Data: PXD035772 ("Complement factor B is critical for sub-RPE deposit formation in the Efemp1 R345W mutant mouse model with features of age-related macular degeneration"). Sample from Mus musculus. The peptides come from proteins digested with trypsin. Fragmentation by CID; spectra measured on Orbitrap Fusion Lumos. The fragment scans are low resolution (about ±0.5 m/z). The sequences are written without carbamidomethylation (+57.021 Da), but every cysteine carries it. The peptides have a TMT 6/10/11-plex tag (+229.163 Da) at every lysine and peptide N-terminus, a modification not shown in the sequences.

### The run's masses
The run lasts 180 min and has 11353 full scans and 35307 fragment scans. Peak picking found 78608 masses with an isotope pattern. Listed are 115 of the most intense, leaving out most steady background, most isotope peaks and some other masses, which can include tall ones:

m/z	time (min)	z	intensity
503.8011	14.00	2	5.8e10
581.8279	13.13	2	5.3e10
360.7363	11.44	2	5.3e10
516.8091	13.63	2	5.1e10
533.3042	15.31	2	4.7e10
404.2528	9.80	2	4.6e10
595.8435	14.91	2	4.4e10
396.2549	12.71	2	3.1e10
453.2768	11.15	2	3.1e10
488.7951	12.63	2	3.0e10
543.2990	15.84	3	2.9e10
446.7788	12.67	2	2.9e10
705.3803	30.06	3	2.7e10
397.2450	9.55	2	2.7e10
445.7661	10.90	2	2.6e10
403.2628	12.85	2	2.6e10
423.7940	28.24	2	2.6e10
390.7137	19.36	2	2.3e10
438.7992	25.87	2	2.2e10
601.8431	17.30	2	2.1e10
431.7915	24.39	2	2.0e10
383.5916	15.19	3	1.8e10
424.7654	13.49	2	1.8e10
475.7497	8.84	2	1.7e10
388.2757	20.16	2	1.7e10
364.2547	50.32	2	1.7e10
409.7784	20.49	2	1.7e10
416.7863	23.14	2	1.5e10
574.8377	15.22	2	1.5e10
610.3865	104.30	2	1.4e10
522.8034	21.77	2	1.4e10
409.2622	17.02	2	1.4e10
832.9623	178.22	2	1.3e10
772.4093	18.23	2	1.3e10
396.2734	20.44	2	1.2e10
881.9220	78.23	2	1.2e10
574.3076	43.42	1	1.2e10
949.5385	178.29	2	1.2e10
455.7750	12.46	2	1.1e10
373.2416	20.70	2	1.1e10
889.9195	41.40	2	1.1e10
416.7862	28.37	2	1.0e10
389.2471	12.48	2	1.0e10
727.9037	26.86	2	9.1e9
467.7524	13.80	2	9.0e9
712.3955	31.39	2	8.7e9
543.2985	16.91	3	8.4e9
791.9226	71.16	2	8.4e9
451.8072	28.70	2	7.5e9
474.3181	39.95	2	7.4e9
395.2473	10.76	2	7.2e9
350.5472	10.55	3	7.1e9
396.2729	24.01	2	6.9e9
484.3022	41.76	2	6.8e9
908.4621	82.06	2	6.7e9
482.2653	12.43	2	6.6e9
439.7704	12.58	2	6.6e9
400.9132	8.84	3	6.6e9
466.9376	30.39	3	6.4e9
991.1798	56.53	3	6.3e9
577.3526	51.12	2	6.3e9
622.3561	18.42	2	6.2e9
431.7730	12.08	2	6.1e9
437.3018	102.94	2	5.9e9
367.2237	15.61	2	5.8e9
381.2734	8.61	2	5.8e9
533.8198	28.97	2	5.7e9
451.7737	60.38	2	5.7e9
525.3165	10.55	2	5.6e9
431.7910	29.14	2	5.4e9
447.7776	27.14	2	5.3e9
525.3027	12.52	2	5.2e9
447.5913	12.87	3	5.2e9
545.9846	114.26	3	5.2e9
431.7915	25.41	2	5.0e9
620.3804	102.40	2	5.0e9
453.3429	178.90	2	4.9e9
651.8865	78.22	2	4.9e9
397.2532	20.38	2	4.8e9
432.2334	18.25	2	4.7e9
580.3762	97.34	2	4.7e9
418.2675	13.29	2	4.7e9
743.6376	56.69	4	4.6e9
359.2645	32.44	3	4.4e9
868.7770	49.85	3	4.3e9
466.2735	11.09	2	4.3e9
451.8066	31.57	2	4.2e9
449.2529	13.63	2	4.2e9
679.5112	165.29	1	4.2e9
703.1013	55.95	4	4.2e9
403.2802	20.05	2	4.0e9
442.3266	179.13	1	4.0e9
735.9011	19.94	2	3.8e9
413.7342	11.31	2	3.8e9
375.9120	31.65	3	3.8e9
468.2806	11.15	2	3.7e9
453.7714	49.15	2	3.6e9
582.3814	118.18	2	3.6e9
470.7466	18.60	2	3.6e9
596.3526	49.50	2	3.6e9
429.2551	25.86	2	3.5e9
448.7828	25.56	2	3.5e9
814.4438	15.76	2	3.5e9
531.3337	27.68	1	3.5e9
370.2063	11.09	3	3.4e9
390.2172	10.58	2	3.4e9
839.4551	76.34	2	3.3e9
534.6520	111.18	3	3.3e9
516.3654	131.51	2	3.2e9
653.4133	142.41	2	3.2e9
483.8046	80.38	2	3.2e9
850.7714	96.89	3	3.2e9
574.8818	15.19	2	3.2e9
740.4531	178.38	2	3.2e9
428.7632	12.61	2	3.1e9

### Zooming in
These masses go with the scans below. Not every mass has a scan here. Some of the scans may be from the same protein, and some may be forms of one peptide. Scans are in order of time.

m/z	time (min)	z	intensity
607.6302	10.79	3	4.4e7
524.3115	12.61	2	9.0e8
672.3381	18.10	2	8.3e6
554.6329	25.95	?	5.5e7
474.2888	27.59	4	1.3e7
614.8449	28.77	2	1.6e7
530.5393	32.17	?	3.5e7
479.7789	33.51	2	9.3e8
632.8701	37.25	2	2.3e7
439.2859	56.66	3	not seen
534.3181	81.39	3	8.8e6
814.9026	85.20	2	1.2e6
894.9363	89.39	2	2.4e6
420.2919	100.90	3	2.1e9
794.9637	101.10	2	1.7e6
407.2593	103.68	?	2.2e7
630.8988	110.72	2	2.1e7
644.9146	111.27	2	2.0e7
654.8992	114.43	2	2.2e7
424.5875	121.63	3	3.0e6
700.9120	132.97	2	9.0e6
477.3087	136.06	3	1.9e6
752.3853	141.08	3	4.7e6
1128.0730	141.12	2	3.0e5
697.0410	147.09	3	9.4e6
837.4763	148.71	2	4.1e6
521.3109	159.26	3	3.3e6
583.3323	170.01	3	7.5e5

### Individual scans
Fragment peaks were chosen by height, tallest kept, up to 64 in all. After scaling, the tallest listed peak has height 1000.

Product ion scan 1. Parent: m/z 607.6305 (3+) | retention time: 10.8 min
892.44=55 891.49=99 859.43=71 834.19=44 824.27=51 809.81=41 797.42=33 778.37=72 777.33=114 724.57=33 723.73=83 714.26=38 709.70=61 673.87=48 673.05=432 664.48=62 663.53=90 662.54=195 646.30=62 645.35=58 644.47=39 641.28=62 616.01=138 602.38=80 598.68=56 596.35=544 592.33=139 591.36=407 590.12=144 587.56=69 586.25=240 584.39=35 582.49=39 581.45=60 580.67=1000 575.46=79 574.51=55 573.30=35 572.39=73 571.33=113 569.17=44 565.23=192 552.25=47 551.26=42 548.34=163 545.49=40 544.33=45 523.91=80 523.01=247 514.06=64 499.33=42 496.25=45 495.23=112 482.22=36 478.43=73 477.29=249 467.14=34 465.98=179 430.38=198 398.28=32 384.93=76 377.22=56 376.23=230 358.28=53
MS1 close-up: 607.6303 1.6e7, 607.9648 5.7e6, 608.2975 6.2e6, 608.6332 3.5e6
Candidate: QHGCM[+15.9949]ANDANTK
Reliability: near certain
Ions assigned: b8^2+ (580.67), b10^2+ (673.05), y3 (591.36), y2 (477.29), b7^2+ (523.01), y1 (376.23), b5^2+ (430.38), b6^2+ (465.98), y3 iso1 (592.33), b9^2+ (616.01), y5 (777.33), b8-H2O^2+ (571.33), b2 (495.23), y6 (891.49), y2 iso1 (478.43), y5 iso1 (778.37), b5 (859.43), y4-NH3 (645.35), y1 iso1 (377.22), y6 iso1 (892.44), b3 (552.25), b2 iso1 (496.25)

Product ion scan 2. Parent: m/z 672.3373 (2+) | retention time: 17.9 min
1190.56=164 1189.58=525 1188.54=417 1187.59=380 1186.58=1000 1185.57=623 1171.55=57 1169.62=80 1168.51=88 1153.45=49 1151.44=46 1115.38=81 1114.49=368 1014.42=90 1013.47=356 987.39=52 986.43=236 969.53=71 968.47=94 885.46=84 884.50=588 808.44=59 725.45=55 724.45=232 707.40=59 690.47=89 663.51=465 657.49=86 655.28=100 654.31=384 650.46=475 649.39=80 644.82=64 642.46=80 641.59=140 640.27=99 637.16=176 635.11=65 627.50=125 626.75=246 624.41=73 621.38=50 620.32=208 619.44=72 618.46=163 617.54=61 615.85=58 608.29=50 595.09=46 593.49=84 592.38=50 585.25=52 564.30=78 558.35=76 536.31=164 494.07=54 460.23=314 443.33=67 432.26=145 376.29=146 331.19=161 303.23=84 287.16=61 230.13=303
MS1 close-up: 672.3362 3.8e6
Candidate: TECSTCK
Reliability: near certain
Ions assigned: y5 (884.50), p-H2O^2+ (663.51), y6 (1013.47), b2 (460.23), y4 (724.45), b3 (620.32), y2 (536.31), b1 (331.19), y1 (376.29), a2 (432.26), b6 (968.47), y6 iso1 (1014.42), y5 iso1 (885.46), a1 (303.23), b6 iso1 (969.53), b5 (808.44), y4 iso1 (725.45), b3 iso1 (621.38), a3 (592.38)

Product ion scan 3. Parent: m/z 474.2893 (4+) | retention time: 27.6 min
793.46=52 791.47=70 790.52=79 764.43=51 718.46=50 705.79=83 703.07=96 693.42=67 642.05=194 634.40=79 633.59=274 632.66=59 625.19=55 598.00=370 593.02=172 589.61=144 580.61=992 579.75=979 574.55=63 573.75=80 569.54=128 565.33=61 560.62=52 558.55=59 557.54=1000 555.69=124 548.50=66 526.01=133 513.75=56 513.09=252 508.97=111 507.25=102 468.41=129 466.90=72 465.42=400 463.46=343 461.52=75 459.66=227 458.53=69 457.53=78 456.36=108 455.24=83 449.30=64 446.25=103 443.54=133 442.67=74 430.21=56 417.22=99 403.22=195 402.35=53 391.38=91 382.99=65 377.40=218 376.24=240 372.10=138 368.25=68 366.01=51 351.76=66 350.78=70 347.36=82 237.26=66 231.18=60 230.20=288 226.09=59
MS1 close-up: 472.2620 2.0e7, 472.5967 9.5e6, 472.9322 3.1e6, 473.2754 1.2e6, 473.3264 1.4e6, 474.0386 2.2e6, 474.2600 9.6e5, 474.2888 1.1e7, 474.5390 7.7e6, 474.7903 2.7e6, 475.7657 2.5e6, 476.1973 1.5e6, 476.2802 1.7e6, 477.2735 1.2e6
Candidate: VRPQAPATSGARPK
Reliability: near certain
Ions assigned: y9^2+ (557.54), b10^2+ (598.00), b11^2+ (633.59), y1 (376.24), y10^2+ (593.02), y9^3+ (372.10), b8^2+ (526.01), b2-NH3 (468.41), b9^2+ (569.54), y8^2+ (508.97), y2-NH3 (456.36), b13^3+ (507.25), b5^2+ (391.38), y12^2+ (705.79), y2-H2O (455.24), b4-NH3 (693.42), b3-NH3 (565.33), b5-NH3 (764.43)

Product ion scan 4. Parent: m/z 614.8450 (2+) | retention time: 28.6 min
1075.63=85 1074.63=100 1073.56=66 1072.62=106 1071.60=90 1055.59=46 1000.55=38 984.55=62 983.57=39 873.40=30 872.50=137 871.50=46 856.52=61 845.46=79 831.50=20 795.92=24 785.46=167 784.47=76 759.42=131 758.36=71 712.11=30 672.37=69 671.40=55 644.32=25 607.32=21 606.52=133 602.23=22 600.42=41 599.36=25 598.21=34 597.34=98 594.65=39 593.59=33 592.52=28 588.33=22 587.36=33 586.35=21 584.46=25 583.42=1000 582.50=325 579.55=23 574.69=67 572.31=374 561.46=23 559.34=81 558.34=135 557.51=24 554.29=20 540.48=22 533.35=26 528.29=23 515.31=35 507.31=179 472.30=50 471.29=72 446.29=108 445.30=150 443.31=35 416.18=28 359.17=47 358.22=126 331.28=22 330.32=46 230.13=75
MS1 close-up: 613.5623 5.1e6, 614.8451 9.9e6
Candidate: QLSPEAQAR
Reliability: near certain
Ions assigned: y4 (445.30), b3 (558.34), b1 (358.22), b5 (784.47), b2 (471.29), y7 (758.36), y6 (671.40), y8 (871.50), a1 (330.32), b7 (983.57), a2 (443.31)

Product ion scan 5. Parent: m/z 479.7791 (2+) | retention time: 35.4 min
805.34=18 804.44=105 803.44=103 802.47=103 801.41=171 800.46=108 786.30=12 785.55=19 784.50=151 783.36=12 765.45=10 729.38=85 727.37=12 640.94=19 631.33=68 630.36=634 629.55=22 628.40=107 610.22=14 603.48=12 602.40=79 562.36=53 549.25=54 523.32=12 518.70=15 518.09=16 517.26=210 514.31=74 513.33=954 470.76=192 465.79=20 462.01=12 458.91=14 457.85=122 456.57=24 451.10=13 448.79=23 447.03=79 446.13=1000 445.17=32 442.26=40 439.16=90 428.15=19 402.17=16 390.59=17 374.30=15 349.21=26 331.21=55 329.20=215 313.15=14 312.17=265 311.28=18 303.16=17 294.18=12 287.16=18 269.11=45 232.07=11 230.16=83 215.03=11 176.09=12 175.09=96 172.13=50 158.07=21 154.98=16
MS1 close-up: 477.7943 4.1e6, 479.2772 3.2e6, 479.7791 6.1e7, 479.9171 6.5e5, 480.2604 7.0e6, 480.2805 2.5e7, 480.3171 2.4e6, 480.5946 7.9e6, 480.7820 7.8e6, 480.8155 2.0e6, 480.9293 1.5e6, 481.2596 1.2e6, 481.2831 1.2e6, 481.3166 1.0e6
Candidate: TDAIPGR
Reliability: near certain
Ions assigned: b2 (446.13), y5 (513.33), b4 (630.36), y3-NH3 (312.17), y3 (329.20), b3 (517.26), p-H2O^2+ (470.76), b6 (784.50), y6 (628.40), y1 (175.09), a4 (602.40), b2 iso1 (447.03), y5 iso1 (514.31), b4 iso1 (631.33), b1 (331.21), y4 (442.26), y6 iso1 (629.55), y1-NH3 (158.07), b6 iso1 (785.55), b3 iso1 (518.09)

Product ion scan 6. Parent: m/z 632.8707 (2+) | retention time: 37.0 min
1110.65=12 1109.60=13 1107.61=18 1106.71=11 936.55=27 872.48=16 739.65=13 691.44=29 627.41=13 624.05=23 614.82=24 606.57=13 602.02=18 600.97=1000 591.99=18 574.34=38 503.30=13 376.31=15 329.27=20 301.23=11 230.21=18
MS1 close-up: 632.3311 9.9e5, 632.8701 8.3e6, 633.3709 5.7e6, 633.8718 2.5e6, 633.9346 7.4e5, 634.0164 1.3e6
Candidate: VSSAPAM[+15.9949]K
Reliability: very likely
Ions assigned: b4 (574.34), y4 (691.44), y7 (936.55), p-H2O^2+ (624.05), b1 (329.27), y1 (376.31), b3 (503.30), a1 (301.23)

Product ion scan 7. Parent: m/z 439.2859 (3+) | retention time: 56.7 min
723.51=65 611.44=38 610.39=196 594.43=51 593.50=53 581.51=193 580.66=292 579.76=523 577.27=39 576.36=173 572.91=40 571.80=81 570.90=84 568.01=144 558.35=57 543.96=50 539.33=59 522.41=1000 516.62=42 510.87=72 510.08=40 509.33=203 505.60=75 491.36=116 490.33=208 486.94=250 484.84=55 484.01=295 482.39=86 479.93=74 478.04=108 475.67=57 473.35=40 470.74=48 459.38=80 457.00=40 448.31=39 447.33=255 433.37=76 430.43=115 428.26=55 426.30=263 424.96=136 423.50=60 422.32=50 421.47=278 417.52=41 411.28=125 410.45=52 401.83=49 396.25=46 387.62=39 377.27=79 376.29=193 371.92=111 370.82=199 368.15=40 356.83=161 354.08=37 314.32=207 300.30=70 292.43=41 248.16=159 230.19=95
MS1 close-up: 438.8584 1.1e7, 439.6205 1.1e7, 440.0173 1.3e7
Candidate: RVAALEAK
Reliability: near certain
Ions assigned: b6-H2O^2+ (426.30), y2 (447.33), b4^2+ (314.32), b5^2+ (370.82), y1 (376.29), y3 (576.36), y3 iso1 (577.27), y2 iso1 (448.31)

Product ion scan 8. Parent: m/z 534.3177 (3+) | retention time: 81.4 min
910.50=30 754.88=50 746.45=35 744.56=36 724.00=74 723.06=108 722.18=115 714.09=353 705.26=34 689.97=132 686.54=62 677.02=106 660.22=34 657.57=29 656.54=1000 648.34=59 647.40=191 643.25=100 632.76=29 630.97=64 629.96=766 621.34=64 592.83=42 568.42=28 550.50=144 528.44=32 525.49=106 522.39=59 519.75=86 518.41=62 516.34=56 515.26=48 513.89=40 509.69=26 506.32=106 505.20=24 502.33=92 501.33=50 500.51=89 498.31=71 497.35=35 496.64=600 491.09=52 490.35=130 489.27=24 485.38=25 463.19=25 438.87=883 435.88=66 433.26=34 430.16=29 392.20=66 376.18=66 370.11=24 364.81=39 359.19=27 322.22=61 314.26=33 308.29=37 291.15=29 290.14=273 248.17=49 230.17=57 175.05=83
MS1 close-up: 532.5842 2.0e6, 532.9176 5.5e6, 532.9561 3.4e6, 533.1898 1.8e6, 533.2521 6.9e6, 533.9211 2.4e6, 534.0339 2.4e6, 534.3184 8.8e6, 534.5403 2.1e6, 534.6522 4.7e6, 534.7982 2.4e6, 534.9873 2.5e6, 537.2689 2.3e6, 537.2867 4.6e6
Candidate: SLAIQKPDDR
Reliability: toss-up
Ions assigned: b8^2+ (656.54), b9^2+ (714.09), y2 (290.14), b8-H2O^2+ (647.40), b6^2+ (550.50), y9^2+ (643.25), y4 (502.33), y1 (175.05)

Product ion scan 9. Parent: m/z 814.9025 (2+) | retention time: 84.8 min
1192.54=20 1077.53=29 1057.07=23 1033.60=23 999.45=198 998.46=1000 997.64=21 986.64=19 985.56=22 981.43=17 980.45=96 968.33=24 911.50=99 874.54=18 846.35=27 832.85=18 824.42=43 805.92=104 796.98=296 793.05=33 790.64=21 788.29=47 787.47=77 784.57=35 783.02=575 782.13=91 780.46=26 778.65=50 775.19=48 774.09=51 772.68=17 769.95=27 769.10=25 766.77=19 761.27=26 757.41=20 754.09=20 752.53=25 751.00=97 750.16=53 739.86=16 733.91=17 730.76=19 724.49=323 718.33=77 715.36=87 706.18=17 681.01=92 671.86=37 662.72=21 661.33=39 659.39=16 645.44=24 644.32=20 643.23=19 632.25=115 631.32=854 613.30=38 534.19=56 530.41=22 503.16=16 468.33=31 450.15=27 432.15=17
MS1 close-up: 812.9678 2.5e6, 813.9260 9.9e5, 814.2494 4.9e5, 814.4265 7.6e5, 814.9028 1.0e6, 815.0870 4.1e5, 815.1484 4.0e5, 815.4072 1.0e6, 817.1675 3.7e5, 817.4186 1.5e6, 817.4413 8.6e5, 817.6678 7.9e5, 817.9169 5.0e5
Candidate: TTAGTYSSPPPASY
Reliability: near certain
Ions assigned: b8 (998.46), y6 (631.32), b8 iso1 (999.45), y6 iso1 (632.25), p-H2O^2+ (805.92), b7 (911.50), b8-H2O (980.45), y7 (718.33), y5 (534.19), b6 (824.42), b5 (661.33), y6-H2O (613.30), b9-H2O (1077.53), y9 (968.33), b8-H2O iso1 (981.43)

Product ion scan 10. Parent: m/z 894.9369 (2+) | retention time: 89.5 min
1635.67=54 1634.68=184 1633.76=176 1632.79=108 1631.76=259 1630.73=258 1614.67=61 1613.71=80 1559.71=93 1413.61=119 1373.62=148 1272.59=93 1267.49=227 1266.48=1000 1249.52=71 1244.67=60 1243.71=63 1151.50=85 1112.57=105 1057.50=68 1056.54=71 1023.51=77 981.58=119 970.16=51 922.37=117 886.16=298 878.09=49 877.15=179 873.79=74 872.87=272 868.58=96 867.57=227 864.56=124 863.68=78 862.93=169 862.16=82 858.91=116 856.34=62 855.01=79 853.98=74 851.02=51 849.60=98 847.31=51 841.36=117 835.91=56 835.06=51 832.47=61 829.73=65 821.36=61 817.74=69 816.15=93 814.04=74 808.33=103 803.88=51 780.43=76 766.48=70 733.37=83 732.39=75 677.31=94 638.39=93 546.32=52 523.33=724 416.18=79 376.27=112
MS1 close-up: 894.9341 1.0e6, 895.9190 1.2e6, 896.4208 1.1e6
Candidate: GETCMNTQDFK
Reliability: near certain
Ions assigned: b9 (1266.48), y2 (523.33), p-H2O^2+ (886.16), y5 (867.57), b9 iso1 (1267.49), y9 (1373.62), b10 (1413.61), y6 (981.58), b6 (922.37), y1 (376.27), y7 (1112.57), b5 (808.33), y5 iso1 (868.58), b4 (677.31), y8 (1272.59), y3 (638.39), b8 (1151.50), b2 (416.18), b7 (1023.51), a5 (780.43), b9-NH3 (1249.52), y4 (766.48)

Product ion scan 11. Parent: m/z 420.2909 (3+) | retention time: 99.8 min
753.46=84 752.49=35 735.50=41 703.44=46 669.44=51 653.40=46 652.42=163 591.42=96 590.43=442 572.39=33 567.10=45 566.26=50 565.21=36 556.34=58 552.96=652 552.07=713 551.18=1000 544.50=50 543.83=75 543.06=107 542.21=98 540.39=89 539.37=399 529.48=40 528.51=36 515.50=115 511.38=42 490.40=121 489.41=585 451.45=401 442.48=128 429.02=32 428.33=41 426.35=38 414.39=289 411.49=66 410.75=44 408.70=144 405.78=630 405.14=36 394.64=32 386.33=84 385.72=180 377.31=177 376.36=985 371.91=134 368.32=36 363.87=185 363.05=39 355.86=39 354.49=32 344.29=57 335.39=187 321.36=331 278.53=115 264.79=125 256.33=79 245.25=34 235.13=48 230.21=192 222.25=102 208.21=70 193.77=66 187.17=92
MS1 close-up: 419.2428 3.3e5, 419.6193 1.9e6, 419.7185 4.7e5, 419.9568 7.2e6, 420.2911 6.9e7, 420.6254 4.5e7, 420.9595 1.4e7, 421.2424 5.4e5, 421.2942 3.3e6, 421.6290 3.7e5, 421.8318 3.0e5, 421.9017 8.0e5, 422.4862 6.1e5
Candidate: RGILTLK
Reliability: near certain
Ions assigned: y1 (376.36), y2 (489.41), y3 (590.43), b3-NH3 (539.37), p-H2O^3+ (414.39), b4^2+ (335.39), b5^2+ (385.72), y1 iso1 (377.31), y5^2+ (408.70), b6^2+ (442.48), y2 iso1 (490.40), b2^2+ (222.25), y3 iso1 (591.42), b3-NH3 iso1 (540.39), b1 (386.33), b3 (556.34), b4 (669.44), y4 (703.44), b2-NH3 (426.35), a3 (528.51), y3-H2O (572.39)

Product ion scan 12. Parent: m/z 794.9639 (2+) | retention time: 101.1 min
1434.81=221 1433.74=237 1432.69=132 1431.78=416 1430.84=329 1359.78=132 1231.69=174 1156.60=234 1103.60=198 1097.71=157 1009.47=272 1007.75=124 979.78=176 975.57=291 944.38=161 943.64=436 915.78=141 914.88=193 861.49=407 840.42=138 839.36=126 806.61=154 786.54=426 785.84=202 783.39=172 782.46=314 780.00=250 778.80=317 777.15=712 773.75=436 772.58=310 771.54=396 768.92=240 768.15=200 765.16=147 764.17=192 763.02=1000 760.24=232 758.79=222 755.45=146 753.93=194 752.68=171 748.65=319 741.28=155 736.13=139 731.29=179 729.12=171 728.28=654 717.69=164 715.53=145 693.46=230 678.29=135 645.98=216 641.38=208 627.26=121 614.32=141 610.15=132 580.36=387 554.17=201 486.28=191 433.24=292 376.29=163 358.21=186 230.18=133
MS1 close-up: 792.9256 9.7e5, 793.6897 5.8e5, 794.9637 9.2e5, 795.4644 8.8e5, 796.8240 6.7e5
Candidate: QQQNAPLFGK
Reliability: near certain
Ions assigned: b4 (728.28), y6 (861.49), y3 (580.36), y2 (433.24), y7 (975.57), b7 (1009.47), b8 (1156.60), y4 (693.46), p-H2O^2+ (785.84), y8 (1103.60), b2 (486.28), b1 (358.21), y9 (1231.69), b4 iso1 (729.12), y1 (376.29), b3 (614.32)

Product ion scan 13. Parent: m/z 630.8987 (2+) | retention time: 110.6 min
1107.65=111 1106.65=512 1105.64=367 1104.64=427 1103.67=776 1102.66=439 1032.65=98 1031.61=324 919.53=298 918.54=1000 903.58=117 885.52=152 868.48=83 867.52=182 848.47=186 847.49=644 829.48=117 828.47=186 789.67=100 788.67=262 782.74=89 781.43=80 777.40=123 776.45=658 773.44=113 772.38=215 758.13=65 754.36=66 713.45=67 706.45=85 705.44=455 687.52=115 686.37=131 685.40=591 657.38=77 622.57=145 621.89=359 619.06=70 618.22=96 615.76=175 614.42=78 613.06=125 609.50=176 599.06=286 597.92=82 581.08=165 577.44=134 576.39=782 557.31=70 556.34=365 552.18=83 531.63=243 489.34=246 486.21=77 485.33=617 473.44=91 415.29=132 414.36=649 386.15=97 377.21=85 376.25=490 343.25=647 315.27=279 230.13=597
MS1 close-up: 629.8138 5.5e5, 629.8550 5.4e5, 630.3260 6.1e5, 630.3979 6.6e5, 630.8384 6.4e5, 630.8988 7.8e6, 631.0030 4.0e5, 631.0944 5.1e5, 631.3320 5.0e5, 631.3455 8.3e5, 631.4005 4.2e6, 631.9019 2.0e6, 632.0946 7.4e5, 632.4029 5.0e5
Candidate: LAAAESLK
Reliability: near certain
Ions assigned: y7 (918.54), y3 (576.39), y5 (776.45), b2 (414.36), b1 (343.25), y6 (847.49), b3 (485.33), b5 (685.40), y1 (376.25), y4 (705.44), b4 (556.34), p-H2O^2+ (621.89), y7 iso1 (919.53), a1 (315.27), y2 (489.34), b6 (772.38), y6 iso1 (848.47), b7-H2O (867.52), b7 (885.52), y3 iso1 (577.44), b2 iso1 (415.29), b5 iso1 (686.37), y5 iso1 (777.40), b6 iso1 (773.44), y1 iso1 (377.21), y4 iso1 (706.45), b7-H2O iso1 (868.48), b3 iso1 (486.21), a5 (657.38), b4 iso1 (557.31), b6-H2O (754.36)

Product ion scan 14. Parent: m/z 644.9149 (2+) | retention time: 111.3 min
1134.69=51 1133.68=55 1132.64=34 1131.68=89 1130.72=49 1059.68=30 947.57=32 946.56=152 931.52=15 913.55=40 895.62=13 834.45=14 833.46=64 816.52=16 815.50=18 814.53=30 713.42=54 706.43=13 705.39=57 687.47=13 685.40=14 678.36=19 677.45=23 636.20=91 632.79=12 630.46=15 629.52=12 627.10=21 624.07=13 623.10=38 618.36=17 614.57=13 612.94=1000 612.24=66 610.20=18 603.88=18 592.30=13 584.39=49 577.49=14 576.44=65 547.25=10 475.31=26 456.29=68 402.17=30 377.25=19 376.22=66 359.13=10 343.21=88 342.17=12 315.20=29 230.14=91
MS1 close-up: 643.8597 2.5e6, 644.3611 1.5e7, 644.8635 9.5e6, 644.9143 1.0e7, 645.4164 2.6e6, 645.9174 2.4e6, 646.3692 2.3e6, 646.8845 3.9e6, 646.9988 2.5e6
Candidate: ILQETVK
Reliability: near certain
Ions assigned: y6 (946.56), p-H2O^2+ (636.20), b1 (343.21), b2 (456.29), y1 (376.22), y3 (576.44), y5 (833.46), y4 (705.39), b4 (713.42), b3 (584.39), b6 (913.55), y6 iso1 (947.57), b5 (814.53), a1 (315.20), y2 (475.31), y1 iso1 (377.25), y5 iso1 (834.45), y3 iso1 (577.49), y4 iso1 (706.43)

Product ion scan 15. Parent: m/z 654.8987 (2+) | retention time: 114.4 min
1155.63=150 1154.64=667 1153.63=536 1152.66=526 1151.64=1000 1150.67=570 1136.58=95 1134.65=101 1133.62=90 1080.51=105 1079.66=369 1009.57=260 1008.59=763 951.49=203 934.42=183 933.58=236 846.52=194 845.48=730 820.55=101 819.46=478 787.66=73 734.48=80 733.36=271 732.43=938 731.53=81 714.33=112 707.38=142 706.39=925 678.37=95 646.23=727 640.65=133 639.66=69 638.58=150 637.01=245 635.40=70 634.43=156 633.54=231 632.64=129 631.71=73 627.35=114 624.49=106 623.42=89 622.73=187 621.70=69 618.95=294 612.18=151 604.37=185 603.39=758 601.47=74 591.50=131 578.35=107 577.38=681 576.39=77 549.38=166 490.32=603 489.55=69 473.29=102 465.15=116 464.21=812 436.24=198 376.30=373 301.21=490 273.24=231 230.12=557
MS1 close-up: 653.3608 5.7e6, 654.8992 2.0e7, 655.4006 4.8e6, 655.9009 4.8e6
Candidate: AYLEINK
Reliability: likely
Other contenders: AYIEINK [long shot]
Mass alone cannot separate the I and L versions.
Ions assigned (top candidate): y4 (732.43), b4 (706.39), b2 (464.21), y6 (1008.59), y3 (603.39), y5 (845.48), p-H2O^2+ (646.23), b3 (577.38), y2 (490.32), b1 (301.21), b5 (819.46), y1 (376.30), y4 iso1 (733.36), y6 iso1 (1009.57), b6 (933.58), a1 (273.24), a2 (436.24), y5 iso1 (846.52), y3 iso1 (604.37), a3 (549.38), b4 iso1 (707.38), b2 iso1 (465.15), b3 iso1 (578.35), y2-NH3 (473.29), b5 iso1 (820.55), a4 (678.37)

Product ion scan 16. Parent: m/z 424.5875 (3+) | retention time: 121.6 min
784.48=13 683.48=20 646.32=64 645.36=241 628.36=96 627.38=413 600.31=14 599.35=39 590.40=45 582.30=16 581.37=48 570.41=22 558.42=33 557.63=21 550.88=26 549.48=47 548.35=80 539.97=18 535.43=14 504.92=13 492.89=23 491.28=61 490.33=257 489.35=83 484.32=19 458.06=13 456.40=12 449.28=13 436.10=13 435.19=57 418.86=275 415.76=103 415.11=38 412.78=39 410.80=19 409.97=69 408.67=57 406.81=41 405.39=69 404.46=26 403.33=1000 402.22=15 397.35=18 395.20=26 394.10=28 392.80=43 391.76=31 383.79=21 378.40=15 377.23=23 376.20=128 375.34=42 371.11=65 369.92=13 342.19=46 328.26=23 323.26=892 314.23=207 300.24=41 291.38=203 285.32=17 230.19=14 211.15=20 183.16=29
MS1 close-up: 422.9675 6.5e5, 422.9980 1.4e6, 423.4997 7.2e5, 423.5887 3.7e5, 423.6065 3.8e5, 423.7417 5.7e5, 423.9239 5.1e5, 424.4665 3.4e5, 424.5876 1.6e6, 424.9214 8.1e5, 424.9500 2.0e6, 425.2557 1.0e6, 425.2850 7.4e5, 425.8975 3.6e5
Candidate: FIHPLM[+15.9949]IR
Reliability: very likely
Ions assigned: y5^2+ (323.26), b3 (627.38), p-H2O^3+ (418.86), b2 (490.33), y5 (645.36), b3^2+ (314.23), b3 iso1 (628.36), y4 (548.35), y5 iso1 (646.32), b2 iso1 (491.28), y3 (435.19), a3 (599.35), y6^2+ (391.76), b6^2+ (492.89), y3 iso1 (436.10)

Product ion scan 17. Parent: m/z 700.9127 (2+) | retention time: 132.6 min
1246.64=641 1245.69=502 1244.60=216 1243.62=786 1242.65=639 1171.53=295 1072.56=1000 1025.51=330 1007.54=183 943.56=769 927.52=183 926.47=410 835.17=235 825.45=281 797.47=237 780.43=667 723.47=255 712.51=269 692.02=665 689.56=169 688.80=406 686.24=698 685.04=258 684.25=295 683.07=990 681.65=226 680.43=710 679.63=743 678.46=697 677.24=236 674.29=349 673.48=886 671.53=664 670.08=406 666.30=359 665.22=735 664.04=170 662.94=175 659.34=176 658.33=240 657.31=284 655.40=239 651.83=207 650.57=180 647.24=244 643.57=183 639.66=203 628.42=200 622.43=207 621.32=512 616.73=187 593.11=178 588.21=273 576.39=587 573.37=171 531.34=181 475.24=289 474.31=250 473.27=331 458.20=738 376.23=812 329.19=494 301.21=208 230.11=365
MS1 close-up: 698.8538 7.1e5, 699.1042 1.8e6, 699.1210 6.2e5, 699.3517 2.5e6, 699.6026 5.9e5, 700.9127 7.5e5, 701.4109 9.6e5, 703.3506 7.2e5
Candidate: VEYGFTVK
Reliability: near certain
Ions assigned: y7 (1072.56), y1 (376.23), y6 (943.56), b2 (458.20), b4 (678.46), y5 (780.43), p-H2O^2+ (692.02), y3 (576.39), b3 (621.32), b1 (329.19), b6 (926.47), b7 (1025.51), y2 (475.24), b5 (825.45), y4 (723.47), a1 (301.21), b3 iso1 (622.43), b7-H2O (1007.54), b6 iso1 (927.52)

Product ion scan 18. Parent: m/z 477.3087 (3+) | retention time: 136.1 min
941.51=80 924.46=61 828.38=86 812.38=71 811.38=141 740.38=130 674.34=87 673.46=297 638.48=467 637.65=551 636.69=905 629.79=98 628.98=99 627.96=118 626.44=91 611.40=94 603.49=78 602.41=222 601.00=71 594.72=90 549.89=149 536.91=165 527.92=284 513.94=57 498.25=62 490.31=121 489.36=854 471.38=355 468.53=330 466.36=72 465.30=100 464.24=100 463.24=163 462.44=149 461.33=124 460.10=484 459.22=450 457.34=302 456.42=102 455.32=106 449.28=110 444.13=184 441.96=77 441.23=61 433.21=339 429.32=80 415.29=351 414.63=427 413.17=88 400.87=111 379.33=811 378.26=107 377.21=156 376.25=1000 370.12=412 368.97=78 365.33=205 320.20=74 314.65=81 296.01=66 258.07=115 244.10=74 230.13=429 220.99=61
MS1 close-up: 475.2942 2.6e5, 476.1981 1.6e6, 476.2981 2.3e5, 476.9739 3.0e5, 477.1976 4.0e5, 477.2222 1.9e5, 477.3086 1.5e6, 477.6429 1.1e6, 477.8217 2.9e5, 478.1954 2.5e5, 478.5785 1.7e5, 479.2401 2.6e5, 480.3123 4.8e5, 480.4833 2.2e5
Candidate: RELEALLK
Reliability: very likely
Ions assigned: y1 (376.25), y2 (489.36), b4^2+ (379.33), b5^2+ (414.63), y4 (673.46), b7^2+ (527.92), y3 (602.41), y1 iso1 (377.21), b6-H2O^2+ (462.44), y2 iso1 (490.31), b2^2+ (258.07), b3-NH3 (611.40), y4 iso1 (674.34), b5 (828.38), b3^2+ (314.65), b6 (941.51), y3 iso1 (603.49), b2-NH3 (498.25), b6-NH3 (924.46), y7-H2O^2+ (513.94)

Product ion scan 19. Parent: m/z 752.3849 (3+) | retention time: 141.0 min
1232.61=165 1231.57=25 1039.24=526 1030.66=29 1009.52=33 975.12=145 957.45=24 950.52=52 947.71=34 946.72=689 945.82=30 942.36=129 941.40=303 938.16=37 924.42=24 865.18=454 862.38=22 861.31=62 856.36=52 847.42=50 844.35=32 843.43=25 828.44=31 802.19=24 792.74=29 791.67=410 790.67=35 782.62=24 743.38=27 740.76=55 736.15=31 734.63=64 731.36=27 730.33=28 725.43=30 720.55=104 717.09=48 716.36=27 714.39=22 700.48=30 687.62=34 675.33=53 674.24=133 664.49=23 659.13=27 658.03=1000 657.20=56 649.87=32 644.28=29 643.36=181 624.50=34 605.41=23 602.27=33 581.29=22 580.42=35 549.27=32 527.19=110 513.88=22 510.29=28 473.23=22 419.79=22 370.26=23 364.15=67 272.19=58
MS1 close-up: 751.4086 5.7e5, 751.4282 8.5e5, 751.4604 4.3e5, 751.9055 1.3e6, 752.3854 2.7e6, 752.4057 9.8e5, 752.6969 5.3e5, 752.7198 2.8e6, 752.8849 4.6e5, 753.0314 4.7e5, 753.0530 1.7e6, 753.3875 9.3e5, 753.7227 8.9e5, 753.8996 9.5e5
Candidate: LNQATVTSNRPGLFYGQC
Reliability: near certain
Ions assigned: b10^2+ (658.03), b15^2+ (946.72), b17^2+ (1039.24), b14^2+ (865.18), b13^2+ (791.67), y8 (941.40), b16^2+ (975.12), y5 (674.24), y8 iso1 (942.36), y4 (527.19), y3 (364.15), y5-NH3 (657.20), y5 iso1 (675.33), y7 (844.35), y9^2+ (549.27), y12^2+ (700.48), y8-NH3 (924.42)

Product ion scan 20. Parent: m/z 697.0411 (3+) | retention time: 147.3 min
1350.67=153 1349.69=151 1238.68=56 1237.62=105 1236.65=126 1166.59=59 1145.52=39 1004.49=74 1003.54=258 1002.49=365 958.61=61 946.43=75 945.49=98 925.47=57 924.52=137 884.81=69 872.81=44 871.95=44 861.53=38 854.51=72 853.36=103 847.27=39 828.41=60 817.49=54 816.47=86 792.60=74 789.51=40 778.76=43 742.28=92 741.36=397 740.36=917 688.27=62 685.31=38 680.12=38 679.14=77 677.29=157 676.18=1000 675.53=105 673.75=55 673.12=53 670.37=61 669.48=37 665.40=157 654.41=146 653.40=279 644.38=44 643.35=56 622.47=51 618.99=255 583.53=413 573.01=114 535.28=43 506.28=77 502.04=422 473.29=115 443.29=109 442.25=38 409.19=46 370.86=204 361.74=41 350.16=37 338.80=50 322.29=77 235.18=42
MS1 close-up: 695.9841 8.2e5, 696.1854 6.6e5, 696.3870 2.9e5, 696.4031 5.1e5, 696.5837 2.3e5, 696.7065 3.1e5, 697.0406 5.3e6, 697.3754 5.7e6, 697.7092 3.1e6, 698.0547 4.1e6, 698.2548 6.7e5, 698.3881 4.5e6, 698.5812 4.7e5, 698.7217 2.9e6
Candidate: NVPIYEGYALPHAIM[+15.9949]R
Reliability: near certain
Ions assigned: y6 (740.36), b7^2+ (502.04), b8^2+ (583.53), y6 iso1 (741.36), b7 (1002.49), b4 (653.40), b7 iso1 (1003.54), b9^2+ (618.99), y6^2+ (370.86), b10 iso1 (1350.67), b10 (1349.69), b4 iso1 (654.41), y8 (924.52), b9 (1236.65), b6^2+ (473.29), y10^2+ (573.01), b2 (443.29), b10^2+ (675.53), b9 iso1 (1237.62), y7 (853.36), b6 (945.49), b5 (816.47), y4 (506.28), b6 iso1 (946.43), b12^2+ (792.60), y7 iso1 (854.51), y8 iso1 (925.47), y5 (643.35), b5 iso1 (817.49)

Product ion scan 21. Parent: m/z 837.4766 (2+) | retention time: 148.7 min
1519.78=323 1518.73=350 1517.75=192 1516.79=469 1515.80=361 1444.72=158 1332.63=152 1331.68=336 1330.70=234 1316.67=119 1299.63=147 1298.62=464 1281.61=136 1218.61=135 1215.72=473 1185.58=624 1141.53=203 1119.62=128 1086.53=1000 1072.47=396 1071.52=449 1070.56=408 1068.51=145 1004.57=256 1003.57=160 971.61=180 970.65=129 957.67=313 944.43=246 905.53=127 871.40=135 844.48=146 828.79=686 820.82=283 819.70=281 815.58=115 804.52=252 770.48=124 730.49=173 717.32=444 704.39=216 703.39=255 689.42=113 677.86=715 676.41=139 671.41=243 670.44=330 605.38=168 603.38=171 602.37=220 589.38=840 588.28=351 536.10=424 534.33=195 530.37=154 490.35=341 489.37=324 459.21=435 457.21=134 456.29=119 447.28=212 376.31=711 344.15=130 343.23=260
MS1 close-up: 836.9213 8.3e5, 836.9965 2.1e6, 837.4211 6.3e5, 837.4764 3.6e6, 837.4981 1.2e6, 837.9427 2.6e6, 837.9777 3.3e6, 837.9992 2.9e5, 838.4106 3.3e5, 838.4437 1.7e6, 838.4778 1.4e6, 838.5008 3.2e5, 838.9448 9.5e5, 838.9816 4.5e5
Candidate: NDEELNQLLK
Reliability: near certain
Ions assigned: y7 (1086.53), y1 (376.31), p-H2O^2+ (828.79), b8 (1185.58), y8 (1215.72), b9 (1298.62), b4 (717.32), b2 (459.21), b3 (588.28), y2 (489.37), y6 (957.67), b6 (944.43), y9 (1330.70), y3 (602.37), y4 (730.49), b9 iso1 (1299.63), y5 (844.48), b9-NH3 (1281.61), a4 (689.42)

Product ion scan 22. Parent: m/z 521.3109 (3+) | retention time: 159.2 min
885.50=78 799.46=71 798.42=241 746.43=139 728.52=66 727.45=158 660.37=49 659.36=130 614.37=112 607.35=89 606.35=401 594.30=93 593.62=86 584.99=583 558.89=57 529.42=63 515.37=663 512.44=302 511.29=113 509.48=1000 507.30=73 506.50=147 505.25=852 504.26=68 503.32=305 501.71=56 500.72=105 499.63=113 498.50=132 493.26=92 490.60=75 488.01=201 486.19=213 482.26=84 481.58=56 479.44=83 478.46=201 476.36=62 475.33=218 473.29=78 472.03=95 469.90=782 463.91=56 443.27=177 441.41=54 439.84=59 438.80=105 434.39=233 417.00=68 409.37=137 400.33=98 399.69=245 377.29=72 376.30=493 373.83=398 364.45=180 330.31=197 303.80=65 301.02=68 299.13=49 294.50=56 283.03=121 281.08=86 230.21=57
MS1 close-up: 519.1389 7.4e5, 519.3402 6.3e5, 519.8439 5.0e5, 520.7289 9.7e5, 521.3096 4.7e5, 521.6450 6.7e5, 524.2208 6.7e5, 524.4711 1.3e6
Candidate: LAEALASATEK
Reliability: near certain
Ions assigned: y2 (505.25), b8-H2O^2+ (469.90), b10-H2O^2+ (584.99), y1 (376.30), y3 (606.35), y5-H2O^2+ (373.83), b6^2+ (399.69), b6 (798.42), b7-H2O^2+ (434.39), b5^2+ (364.45), b7^2+ (443.27), b5 (727.45), y5-H2O (746.43), y6-H2O^2+ (409.37), y4-H2O (659.36), b4 (614.37), b10^2+ (594.30), y3 iso1 (607.35), b7 (885.50), y1 iso1 (377.29), b6 iso1 (799.46), b5 iso1 (728.52), y3^2+ (303.80), b9^2+ (529.42)

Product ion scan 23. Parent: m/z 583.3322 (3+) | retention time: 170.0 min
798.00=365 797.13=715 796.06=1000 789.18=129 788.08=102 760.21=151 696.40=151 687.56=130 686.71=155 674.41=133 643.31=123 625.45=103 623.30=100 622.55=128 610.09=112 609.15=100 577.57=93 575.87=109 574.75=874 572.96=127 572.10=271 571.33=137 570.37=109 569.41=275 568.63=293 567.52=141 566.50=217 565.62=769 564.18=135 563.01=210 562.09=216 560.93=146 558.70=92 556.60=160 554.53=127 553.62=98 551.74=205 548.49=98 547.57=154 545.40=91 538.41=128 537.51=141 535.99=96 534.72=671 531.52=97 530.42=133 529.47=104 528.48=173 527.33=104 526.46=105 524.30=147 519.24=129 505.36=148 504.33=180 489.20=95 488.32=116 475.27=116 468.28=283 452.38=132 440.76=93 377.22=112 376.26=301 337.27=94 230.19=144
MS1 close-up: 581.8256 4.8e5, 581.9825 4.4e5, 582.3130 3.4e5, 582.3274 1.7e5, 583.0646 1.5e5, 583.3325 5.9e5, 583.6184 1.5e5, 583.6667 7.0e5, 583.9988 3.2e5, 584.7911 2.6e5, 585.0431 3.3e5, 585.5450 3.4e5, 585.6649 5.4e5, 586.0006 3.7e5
Candidate: no peptide assigned

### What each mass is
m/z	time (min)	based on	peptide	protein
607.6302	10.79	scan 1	QHGCM[+15.9949]ANDANTK	Arfgap2
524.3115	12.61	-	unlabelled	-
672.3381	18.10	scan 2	TECSTCK	Phf14
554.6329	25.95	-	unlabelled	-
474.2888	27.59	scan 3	VRPQAPATSGARPK	Gprasp2
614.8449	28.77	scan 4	QLSPEAQAR	Phf14
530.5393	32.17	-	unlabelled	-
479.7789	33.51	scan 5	TDAIPGR	Mtco2
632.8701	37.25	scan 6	VSSAPAM[+15.9949]K	Synpo2
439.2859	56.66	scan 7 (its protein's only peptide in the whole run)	RVAALEAK	Zfyve19 (rests on one peptide)
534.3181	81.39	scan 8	SLAIQKPDDR (only a guess)	Cmya5, if the peptide is right
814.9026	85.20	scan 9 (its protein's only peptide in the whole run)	TTAGTYSSPPPASY	Tom1l2 (rests on one peptide)
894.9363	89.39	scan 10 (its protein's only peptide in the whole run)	GETCMNTQDFK	Magi3 (rests on one peptide)
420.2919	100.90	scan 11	RGILTLK	Acta1 (or a close relative)
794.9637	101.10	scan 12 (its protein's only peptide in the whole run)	QQQNAPLFGK	Ccdc102a (rests on one peptide)
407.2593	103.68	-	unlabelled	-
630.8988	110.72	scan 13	LAAAESLK	Tkt
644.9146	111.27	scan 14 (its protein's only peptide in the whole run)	ILQETVK	Hkdc1 (rests on one peptide)
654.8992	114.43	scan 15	AYLEINK (I or L uncertain)	Myo1b (or a close relative)
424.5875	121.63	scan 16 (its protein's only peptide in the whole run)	FIHPLM[+15.9949]IR	Nrdc (rests on one peptide)
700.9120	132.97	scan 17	VEYGFTVK	C4a (or a close relative)
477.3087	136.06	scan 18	RELEALLK	-
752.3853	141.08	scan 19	LNQATVTSNRPGLFYGQC	Mtco2
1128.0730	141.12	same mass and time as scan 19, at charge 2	LNQATVTSNRPGLFYGQC	Mtco2
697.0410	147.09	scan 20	NVPIYEGYALPHAIM[+15.9949]R	Acta1 (or a close relative)
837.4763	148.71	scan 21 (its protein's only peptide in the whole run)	NDEELNQLLK	Macroh2a1 (or a close relative) (rests on one peptide)
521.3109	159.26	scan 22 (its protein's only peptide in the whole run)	LAEALASATEK	Nudt16l1 (rests on one peptide)
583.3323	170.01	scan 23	unlabelled	-

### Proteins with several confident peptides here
- Scans 2 and 4: 2 peptides of PHD finger protein 14 (Phf14, Q9D4H9). These scans cover residues 521-529 and 862-868 of its 941 residues.
- Scans 5 and 19: 2 peptides of Cytochrome c oxidase subunit 2 (Mtco2, P00405). These scans cover residues 172-196 of its 227 residues.
- Scans 11 and 20: 2 peptides of Actin, alpha skeletal muscle (Acta1, P68134). These scans cover residues 64-70 and 164-179 of its 377 residues. Each could also come from a close relative.